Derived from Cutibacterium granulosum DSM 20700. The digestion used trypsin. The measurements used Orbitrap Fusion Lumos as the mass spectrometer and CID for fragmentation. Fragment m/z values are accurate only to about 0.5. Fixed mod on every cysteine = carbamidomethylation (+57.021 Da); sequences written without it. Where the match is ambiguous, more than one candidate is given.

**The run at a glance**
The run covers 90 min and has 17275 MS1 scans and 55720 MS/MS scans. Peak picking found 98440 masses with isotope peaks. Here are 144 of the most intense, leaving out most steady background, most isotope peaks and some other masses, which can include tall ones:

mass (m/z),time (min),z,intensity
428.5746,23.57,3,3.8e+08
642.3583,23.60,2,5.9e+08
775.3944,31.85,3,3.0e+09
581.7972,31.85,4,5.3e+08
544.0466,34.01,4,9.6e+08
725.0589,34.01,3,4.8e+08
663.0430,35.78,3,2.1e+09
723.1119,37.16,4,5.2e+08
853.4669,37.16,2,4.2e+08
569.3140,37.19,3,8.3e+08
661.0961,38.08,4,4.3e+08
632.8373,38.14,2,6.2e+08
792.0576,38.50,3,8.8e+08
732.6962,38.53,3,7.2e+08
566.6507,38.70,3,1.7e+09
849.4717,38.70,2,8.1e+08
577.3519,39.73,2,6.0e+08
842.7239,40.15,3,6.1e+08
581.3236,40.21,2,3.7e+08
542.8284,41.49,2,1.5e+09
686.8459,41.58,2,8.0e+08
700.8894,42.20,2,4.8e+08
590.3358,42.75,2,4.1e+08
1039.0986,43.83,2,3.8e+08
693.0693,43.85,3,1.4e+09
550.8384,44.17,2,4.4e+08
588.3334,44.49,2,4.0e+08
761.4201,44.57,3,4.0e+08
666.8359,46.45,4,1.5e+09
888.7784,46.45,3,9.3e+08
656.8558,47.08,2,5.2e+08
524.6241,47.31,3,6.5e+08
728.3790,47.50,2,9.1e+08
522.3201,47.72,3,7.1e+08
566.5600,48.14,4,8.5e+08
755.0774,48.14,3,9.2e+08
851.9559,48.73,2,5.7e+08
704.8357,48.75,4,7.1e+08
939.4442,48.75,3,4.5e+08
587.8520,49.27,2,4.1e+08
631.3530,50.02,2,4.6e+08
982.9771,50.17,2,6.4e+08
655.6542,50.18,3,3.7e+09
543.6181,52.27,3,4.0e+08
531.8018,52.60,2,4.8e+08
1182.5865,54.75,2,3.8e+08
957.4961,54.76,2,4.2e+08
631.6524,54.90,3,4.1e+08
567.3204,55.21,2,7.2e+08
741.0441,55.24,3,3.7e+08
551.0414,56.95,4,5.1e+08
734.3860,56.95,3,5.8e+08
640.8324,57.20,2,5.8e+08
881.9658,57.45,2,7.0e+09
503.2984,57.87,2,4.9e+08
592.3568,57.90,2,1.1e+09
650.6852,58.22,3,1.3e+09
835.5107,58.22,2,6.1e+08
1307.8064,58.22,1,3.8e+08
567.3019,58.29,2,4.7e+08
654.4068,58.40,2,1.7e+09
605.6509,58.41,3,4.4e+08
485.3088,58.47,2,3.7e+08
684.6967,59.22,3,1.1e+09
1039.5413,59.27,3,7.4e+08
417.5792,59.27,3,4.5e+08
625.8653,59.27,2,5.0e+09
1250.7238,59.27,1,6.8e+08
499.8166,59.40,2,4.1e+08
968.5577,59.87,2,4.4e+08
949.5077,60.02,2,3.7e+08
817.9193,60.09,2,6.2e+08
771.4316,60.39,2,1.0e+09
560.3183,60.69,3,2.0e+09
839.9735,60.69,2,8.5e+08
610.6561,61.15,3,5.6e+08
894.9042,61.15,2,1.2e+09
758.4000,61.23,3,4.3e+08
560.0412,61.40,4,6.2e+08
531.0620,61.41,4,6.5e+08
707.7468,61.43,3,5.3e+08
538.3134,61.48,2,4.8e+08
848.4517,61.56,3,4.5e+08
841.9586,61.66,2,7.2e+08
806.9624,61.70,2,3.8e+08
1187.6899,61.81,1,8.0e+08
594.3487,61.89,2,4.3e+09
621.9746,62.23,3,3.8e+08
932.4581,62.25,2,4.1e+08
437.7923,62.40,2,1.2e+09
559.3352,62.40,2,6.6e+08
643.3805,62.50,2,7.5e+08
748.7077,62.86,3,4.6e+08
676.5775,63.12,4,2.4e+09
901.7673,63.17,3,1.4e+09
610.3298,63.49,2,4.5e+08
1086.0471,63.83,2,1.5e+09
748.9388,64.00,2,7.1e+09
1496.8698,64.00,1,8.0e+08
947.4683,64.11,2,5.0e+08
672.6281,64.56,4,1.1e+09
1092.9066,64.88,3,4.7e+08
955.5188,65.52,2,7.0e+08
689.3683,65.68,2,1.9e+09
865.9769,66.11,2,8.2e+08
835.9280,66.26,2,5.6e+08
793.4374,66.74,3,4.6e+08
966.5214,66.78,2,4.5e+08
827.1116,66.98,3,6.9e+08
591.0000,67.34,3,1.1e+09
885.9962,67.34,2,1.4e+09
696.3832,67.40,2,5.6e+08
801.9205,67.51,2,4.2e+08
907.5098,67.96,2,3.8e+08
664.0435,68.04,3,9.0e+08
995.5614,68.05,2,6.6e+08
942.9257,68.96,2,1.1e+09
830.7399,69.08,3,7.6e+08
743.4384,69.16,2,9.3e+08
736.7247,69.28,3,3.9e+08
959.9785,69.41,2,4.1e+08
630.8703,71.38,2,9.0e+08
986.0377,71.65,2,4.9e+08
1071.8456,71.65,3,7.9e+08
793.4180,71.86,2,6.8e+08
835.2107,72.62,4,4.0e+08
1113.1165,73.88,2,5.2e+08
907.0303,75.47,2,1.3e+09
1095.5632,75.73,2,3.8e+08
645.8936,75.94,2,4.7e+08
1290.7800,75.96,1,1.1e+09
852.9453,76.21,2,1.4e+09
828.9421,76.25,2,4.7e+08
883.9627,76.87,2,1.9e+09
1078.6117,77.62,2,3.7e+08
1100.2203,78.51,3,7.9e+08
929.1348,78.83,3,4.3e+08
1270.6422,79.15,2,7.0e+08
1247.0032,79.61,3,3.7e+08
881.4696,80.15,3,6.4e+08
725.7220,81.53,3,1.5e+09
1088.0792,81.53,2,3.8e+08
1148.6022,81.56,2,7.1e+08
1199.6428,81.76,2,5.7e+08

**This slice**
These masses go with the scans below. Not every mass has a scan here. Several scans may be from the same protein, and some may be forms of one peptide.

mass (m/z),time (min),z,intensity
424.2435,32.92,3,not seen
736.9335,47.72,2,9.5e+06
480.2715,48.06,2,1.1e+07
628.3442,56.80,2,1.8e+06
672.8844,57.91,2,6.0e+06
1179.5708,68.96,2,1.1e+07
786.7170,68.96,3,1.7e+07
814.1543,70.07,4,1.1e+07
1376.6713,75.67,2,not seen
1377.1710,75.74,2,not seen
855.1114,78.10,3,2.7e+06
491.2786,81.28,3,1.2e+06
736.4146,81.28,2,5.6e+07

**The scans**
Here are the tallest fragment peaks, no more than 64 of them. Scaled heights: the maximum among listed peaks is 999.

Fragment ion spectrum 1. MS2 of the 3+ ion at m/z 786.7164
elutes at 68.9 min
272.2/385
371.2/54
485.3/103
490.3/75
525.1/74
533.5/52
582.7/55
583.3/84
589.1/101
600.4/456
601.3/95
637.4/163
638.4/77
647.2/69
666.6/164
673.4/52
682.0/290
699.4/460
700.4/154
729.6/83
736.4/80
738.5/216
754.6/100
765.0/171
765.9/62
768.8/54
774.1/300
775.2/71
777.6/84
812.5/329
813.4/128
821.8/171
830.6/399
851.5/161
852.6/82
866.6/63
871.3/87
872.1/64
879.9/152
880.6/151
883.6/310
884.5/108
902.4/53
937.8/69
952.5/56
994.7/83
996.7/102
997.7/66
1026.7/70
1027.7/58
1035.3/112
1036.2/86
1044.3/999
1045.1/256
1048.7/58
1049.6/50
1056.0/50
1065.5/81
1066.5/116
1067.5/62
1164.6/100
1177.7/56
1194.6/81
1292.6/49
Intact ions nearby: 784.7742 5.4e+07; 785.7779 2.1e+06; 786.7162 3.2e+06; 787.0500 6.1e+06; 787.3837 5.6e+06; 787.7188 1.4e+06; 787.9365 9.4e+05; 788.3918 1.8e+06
Fragment assignments: 272.2: y2 +PR, 371.2: y3 +V, 485.3: y4 +N, 600.4: y5 +D, 699.4: y6 +V, 812.5: y7 +L, 883.6: y8 +A, 996.7: y9 +L, 682.0: b12 2+, 738.5: b13 2+ +L, 774.1: b14 2+ +A, 830.6: b15 2+ +L, 879.9: b16 2+ +V, 994.7: b18 2+ +DN, 1044.3: b19 2+ +V, 583.3: y5-NH3, 866.6: y8-NH3, 902.4: y16-H2O 2+, 736.4: b7-NH3, 765.0: b14-H2O 2+, 601.3: y5 iso1, 700.4: y6 iso1, 813.4: y7 iso1, 884.5: y8 iso1, 997.7: y9 iso1
Rank 1: HTGLQDTFGCNMLALVDNVPR
Estimated confidence: fairly confident, 90%

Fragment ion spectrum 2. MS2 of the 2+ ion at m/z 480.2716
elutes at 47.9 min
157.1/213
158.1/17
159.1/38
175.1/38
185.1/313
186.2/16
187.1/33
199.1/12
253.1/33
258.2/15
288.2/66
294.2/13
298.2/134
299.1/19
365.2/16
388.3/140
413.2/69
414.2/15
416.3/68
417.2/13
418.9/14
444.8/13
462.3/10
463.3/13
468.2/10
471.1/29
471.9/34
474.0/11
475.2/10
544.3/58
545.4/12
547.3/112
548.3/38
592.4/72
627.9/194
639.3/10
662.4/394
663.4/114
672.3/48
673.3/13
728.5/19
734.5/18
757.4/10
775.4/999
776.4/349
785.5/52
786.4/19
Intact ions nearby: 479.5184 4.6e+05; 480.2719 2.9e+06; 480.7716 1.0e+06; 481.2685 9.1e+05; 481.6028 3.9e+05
Fragment assignments: 175.1: y1 +R, 288.2: y2 +L, 416.3: y3 +Q, 547.3: y4 +M, 662.4: y5 +D, 775.4: y6 +L, 388.3: y6 2+, 185.1: b2 +AI, 298.2: b3 +L, 413.2: b4 +D, 544.3: b5 +M, 672.3: b6 +Q, 785.5: b7 +L, 157.1: a2 or y1-H2O, 414.2: b4 iso1, 417.2: y3 iso1, 545.4: b5 iso1, 548.3: y4 iso1, 663.4: y5 iso1, 673.3: b6 iso1, 776.4: y6 iso1, 786.4: b7 iso1
Rank 1: AILDMQLR
Estimated confidence: confident, 99%

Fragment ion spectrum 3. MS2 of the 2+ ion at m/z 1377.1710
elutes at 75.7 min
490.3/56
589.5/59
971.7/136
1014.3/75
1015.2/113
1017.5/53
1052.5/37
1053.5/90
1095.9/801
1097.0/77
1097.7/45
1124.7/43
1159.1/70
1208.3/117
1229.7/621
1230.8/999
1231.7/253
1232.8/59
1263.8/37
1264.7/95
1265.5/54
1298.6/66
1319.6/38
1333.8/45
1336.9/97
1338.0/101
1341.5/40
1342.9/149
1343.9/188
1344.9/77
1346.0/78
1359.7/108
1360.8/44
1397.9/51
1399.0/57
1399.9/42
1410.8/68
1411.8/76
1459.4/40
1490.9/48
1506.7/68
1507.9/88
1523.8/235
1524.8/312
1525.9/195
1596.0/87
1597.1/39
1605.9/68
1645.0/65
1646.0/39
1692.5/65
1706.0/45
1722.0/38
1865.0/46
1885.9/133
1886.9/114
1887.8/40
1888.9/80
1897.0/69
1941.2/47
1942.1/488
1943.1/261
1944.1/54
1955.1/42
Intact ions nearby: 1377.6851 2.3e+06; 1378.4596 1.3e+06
Fragment assignments: 490.3: y4, 589.5: y5 +V, 1017.5: y9, 1229.7: y11 +PD, 1342.9: y12 +I, 1410.8: b13, 1523.8: b14 +I
Rank 1: IIAADGDFSEEDFIPDDDVVVTITR picked at isotope +1
Estimated confidence: fairly confident, 85%

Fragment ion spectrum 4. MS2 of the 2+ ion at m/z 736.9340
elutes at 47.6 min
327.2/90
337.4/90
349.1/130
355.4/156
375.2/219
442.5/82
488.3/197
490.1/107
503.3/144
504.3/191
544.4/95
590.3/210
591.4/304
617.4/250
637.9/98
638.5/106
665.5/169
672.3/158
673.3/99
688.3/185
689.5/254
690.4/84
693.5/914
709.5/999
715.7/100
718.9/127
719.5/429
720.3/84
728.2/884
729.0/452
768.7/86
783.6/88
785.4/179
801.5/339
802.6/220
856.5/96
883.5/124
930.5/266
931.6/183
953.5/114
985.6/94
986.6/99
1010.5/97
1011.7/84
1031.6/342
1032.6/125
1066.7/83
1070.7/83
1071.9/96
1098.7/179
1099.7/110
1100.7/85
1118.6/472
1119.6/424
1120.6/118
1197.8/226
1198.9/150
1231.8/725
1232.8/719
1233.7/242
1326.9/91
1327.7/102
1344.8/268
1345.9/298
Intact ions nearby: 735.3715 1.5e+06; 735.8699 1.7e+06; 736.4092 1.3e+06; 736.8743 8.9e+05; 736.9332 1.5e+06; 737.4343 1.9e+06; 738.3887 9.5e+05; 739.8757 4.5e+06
Fragment assignments: 375.2: y3 +VEK, 488.3: y4 +I, 617.4: y5 +E, 688.3: y6 +A, 801.5: y7 +L, 930.5: y8 +E, 1031.6: y9 +T, 1118.6: y10 +S, 1231.8: y11 +I, 1344.8: y12 +I, 355.4: b3 +KII, 442.5: b4 +S, 672.3: b6 +TE, 785.4: b7 +L, 856.5: b8 +A, 985.6: b9 +E, 1098.7: b10 +I, 1197.8: b11 +V, 1326.9: b12 +E, 1327.7: y12-NH3, 337.4: b3-H2O, 327.2: a3, 728.2: precursor-H2O 2+, 802.6: y7 iso1, 931.6: y8 iso1, 1032.6: y9 iso1, 1099.7: b10 iso1, 1119.6: y10 iso1, 1198.9: b11 iso1
Rank 1: KIISTELAEIVEK
Estimated confidence: confident, 99%

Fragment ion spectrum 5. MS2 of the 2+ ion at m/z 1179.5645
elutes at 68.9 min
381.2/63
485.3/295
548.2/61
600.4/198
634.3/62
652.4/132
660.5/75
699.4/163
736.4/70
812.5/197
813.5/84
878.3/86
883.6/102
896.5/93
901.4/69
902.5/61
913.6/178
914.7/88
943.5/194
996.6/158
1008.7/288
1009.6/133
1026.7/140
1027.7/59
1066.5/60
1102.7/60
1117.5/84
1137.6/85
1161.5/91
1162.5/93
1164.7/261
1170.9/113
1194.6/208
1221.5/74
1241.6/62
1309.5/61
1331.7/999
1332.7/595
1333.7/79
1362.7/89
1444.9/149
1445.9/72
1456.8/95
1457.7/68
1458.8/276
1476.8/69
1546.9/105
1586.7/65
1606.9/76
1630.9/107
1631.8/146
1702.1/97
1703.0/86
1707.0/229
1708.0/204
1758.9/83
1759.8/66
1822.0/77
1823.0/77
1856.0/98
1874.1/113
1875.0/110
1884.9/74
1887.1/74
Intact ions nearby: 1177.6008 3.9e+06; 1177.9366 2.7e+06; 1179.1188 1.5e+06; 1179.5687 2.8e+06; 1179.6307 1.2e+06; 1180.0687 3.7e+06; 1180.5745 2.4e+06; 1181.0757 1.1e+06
The same neutral mass as scan 1, at another charge and at about the same time. Shared peaks include scan 1's y4, y5, y6, y7, y8 and y9.
Fragment assignments: 485.3: y4, 600.4: y5 +D, 699.4: y6 +V, 812.5: y7 +L, 883.6: y8 +A, 996.6: y9 +L, 1458.8: y13, 1707.0: y15 +TF, 1822.0: y16 +D, 652.4: b6, 1117.5: b10, 1362.7: b12 +NM, 1546.9: b14 +LA, 1758.9: b16 +LV, 1874.1: b17 +D, 634.3: b6-H2O, 736.4: b7-NH3, 1856.0: b17-H2O, 381.2: a4, 1631.8: a15, 1170.9: precursor-H2O 2+, 813.5: y7 iso1, 1708.0: y15 iso1, 1759.8: b16 iso1, 1823.0: y16 iso1, 1875.0: b17 iso1
Rank 1: HTGLQDTFGCNMLALVDNVPR
Estimated confidence: fairly confident, 90%

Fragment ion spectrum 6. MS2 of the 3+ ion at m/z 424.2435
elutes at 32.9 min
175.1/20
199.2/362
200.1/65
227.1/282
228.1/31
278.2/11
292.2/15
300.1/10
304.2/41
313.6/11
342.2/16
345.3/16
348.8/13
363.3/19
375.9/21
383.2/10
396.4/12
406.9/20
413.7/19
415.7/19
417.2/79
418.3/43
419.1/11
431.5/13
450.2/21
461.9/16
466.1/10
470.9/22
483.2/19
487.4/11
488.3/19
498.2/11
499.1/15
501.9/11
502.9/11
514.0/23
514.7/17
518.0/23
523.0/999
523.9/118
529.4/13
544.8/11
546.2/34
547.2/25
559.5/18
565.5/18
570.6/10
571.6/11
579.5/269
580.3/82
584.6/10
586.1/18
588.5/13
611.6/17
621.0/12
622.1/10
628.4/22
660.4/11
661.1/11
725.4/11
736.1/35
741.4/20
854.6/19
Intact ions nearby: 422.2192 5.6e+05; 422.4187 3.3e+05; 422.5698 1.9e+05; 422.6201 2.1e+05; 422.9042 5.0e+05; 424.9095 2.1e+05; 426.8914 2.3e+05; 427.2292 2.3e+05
Fragment assignments: 175.1: y1 +R, 304.2: y2 +E, 417.2: y3 +L, 546.2: y4 +E, 523.0: y8 2+, 579.5: y9 2+ +I, 227.1: b2 +II, 199.2: a2
Rank 1: IIDRLNELER
Estimated confidence: confident, 99%

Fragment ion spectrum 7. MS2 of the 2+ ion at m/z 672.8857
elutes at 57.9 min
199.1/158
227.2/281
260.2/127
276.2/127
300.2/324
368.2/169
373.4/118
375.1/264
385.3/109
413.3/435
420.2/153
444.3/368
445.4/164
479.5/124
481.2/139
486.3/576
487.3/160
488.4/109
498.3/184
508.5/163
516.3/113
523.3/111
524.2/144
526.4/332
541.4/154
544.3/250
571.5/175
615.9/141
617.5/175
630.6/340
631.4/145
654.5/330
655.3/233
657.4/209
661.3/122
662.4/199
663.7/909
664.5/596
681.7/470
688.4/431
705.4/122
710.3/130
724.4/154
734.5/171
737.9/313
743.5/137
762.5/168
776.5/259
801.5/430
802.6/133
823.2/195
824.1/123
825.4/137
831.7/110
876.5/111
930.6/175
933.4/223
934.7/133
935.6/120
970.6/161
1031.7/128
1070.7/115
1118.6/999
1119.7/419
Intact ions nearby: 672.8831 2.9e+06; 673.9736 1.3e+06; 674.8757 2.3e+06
Compared with scan 4, this peptide measures about 128.10 Da lighter. Recurring here: scan 4's y3, y4, y5, y6, y7, y8, y9 and y10. Shifted by that mass: that scan's b3 to 227.2 (b2 here), b6 to 544.3 (b5 here), b7 to 657.4 (b6 here), b10 to 970.6 (b9 here).
Fragment assignments: 276.2: y2 +EK, 375.1: y3 +V, 488.4: y4 +I, 617.5: y5 +E, 688.4: y6 +A, 801.5: y7 +L, 930.6: y8 +E, 1031.7: y9 +T, 1118.6: y10 +S, 227.2: b2 +II, 544.3: b5 +STE, 657.4: b6 +L, 970.6: b9 +AEI, 526.4: b5-H2O, 199.1: a2, 516.3: a5 or y9 2+, 663.7: precursor-H2O 2+, 802.6: y7 iso1, 1119.7: y10 iso1
Rank 1: IISTELAEIVEK
Estimated confidence: confident, 99%

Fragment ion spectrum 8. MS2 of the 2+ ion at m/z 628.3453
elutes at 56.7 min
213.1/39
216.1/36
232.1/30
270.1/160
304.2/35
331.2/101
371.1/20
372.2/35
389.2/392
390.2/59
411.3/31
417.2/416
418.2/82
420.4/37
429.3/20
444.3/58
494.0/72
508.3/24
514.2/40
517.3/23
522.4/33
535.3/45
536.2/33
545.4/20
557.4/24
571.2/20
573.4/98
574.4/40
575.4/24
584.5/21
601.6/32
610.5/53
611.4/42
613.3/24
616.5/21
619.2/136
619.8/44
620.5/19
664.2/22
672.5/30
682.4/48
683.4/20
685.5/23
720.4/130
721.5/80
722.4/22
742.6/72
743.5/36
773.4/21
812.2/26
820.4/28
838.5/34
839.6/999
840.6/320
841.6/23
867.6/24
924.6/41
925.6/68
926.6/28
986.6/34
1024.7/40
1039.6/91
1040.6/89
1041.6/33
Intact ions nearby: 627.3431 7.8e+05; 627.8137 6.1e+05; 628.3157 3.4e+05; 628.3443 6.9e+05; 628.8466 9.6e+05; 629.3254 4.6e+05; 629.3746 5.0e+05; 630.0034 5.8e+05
Fragment assignments: 232.1: y2 +GR, 331.2: y3 +V, 444.3: y4 +I, 557.4: y5 +L, 685.5: y7 +GA, 742.6: y8 +G, 839.6: y9 +P, 986.6: y10 +F, 270.1: b3 +GPD, 417.2: b4 +F, 514.2: b5 +P, 571.2: b6 +G, 925.6: b10, 1024.7: b11 +V, 389.2: a4, 619.2: precursor-H2O 2+, 418.2: b4 iso1, 743.5: y8 iso1, 840.6: y9 iso1, 926.6: b10 iso1
Rank 1: GPDFPGGALIVGR
Estimated confidence: confident, 99%

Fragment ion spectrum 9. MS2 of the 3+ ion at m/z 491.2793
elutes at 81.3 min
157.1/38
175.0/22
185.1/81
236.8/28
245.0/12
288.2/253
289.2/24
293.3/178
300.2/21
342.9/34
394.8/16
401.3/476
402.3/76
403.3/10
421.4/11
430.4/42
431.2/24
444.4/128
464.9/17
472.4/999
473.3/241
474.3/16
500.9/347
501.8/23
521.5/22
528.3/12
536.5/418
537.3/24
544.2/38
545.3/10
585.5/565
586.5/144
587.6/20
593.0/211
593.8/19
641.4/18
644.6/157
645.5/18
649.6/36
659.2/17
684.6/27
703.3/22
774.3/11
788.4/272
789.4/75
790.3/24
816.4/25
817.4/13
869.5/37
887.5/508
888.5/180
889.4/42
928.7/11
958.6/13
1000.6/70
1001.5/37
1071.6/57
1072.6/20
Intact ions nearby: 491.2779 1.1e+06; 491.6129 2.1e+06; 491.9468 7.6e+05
Fragment assignments: 175.0: y1 +R, 288.2: y2 +I, 401.3: y3 +L, 472.4: y4 +A, 236.8: y4 2+, 585.5: y5 +I, 293.3: y5 2+, 684.6: y6 +V, 342.9: y6 2+, 521.5: y9 2+ +LDE, 644.6: y11 2+ +DM, 185.1: b2 +AL, 300.2: b3 +D, 544.2: b5 +ML, 788.4: b7 +DE, 887.5: b8 +V, 444.4: b8 2+, 1000.6: b9 +I, 500.9: b9 2+, 1071.6: b10 +A, 536.5: b10 2+, 593.0: b11 2+ +L, 649.6: b12 2+ +I, 869.5: b8-H2O, 402.3: y3 iso1, 473.3: y4 iso1, 545.3: b5 iso1, 586.5: y5 iso1, 789.4: b7 iso1, 888.5: b8 iso1, 1001.5: b9 iso1, 1072.6: b10 iso1
Rank 1: ALDMLDEVIALIR
Estimated confidence: confident, 99%

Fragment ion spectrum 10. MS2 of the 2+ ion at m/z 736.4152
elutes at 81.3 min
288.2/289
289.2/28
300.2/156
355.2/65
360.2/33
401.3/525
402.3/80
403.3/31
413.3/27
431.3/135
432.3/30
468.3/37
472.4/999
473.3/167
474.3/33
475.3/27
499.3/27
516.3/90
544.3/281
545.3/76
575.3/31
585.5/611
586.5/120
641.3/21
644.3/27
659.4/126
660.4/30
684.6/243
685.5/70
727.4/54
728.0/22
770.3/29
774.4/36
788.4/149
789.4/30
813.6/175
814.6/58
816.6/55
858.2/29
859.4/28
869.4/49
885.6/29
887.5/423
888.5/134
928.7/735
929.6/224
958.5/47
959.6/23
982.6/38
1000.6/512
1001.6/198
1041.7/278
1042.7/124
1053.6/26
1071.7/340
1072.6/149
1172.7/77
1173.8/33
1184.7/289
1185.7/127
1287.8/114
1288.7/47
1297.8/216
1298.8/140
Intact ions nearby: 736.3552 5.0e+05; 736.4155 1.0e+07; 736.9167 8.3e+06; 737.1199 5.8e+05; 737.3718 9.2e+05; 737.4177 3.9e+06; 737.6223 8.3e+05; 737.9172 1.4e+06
Same neutral mass as scan 9, at another charge and at about the same time. Shared peaks include scan 9's b8, b9, b10, y2, y3, y4, y5 and y6.
Fragment assignments: 288.2: y2 +IR, 401.3: y3 +L, 472.4: y4 +A, 585.5: y5 +I, 684.6: y6 +V, 813.6: y7 +E, 928.7: y8 +D, 1041.7: y9 +L, 1172.7: y10 +M, 1287.8: y11 +D, 300.2: b3 +ALD, 431.3: b4 +M, 544.3: b5 +L, 659.4: b6 +D, 788.4: b7 +E, 887.5: b8 +V, 1000.6: b9 +I, 1071.7: b10 +A, 1184.7: b11 +L, 1297.8: b12 +I, 413.3: b4-H2O, 641.3: b6-H2O, 770.3: b7-H2O, 869.4: b8-H2O, 982.6: b9-H2O, 1053.6: b10-H2O, 516.3: a5, 402.3: y3 iso1, 432.3: b4 iso1, 473.3: y4 iso1, 545.3: b5 iso1, 586.5: y5 iso1, 660.4: b6 iso1, 685.5: y6 iso1, 789.4: b7 iso1, 814.6: y7 iso1, 888.5: b8 iso1, 929.6: y8 iso1, 1001.6: b9 iso1, 1042.7: y9 iso1, 1072.6: b10 iso1, 1173.8: y10 iso1, 1185.7: b11 iso1, 1288.7: y11 iso1, 1298.8: b12 iso1
Rank 1: ALDMLDEVIALIR
Estimated confidence: confident, 99%

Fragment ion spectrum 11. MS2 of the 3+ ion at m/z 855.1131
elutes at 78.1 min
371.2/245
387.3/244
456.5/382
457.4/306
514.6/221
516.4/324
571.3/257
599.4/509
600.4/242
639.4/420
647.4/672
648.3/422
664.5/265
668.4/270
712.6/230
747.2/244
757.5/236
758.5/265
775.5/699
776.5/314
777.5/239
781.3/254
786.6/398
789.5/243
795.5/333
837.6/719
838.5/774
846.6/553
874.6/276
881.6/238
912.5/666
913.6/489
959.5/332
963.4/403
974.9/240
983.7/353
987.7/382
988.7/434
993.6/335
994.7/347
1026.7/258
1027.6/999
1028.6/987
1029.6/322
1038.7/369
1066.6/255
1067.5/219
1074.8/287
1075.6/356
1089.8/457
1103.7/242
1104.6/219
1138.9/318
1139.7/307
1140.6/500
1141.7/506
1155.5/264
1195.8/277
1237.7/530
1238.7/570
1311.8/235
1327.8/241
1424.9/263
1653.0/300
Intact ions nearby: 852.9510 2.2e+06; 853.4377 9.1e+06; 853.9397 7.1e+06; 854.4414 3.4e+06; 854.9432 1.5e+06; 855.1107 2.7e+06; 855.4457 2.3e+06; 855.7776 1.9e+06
Fragment assignments: 387.3: y3 +VIR, 516.4: y4 +E, 647.4: y5 +M, 775.5: y6 +Q, 912.5: y7 +H, 1027.6: y8 +D, 514.6: y8 2+, 1140.6: y9 +I, 371.2: b3 +TLR, 599.4: b5 +LD, 874.6: b7 +QF, 987.7: b8 +I, 1237.7: b10 +SY, 712.6: b11 2+ +W, 1138.9: b18 2+, 757.5: y6-H2O, 758.5: y6-NH3, 600.4: b5 iso1, 776.5: y6 iso1, 913.6: y7 iso1
Rank 1: TLRLDQFISYWIDHQMEVIR
Estimated confidence: confident, 99%

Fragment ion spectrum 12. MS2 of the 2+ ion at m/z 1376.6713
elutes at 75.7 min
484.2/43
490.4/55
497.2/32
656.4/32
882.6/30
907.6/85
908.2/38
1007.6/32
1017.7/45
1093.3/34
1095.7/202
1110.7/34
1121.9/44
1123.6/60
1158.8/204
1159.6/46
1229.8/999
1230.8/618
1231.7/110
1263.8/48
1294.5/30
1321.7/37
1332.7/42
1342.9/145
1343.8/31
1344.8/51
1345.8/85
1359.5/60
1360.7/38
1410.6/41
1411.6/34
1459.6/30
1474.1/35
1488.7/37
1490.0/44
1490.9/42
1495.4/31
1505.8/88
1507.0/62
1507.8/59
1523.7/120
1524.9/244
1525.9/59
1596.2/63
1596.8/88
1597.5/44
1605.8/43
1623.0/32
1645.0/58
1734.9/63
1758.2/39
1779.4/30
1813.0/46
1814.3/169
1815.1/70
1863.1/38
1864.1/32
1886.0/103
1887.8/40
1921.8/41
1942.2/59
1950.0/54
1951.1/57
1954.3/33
Fragment assignments: 490.4: y4, 1017.7: y9, 1229.8: y11 +PD, 1342.9: y12 +I, 1490.0: y13 +F, 1863.1: y16 +EED, 1950.0: y17 +S, 656.4: b7, 1410.6: b13, 1523.7: b14 +I, 1505.8: b14-H2O, 1230.8: y11 iso1, 1343.8: y12 iso1, 1411.6: b13 iso1, 1490.9: y13 iso1, 1507.0: b14-H2O iso1, 1864.1: y16 iso1, 1951.1: y17 iso1
Rank 1: IIAADGDFSEEDFIPDDDVVVTITR
Estimated confidence: fairly confident, 90%

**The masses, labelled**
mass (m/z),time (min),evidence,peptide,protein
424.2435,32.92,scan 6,IIDRLNELER,gyrA
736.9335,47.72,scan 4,KIISTELAEIVEK,gyrA
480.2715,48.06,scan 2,AILDMQLR,gyrA
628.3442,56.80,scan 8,GPDFPGGALIVGR,gyrA
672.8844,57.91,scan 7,IISTELAEIVEK,gyrA
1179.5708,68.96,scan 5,HTGLQDTFGCNMLALVDNVPR,gyrA
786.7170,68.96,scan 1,HTGLQDTFGCNMLALVDNVPR,gyrA
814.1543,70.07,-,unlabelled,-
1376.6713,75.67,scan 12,IIAADGDFSEEDFIPDDDVVVTITR,gyrA
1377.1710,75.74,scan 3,IIAADGDFSEEDFIPDDDVVVTITR picked at isotope +1,gyrA
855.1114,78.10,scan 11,TLRLDQFISYWIDHQMEVIR,gyrA
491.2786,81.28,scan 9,ALDMLDEVIALIR,gyrA
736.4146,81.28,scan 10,ALDMLDEVIALIR,gyrA

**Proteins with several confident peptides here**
- Scans 1, 2, 3, 4, 5, 6, 7, 8, 9, 10, 11 and 12: 9 peptides of DNA gyrase subunit A (gyrA, A0A9X5LUB8). These scans cover residues 236-248, 345-385, 408-420, 445-452, 462-471, 488-500 and 509-533 of its 899 residues.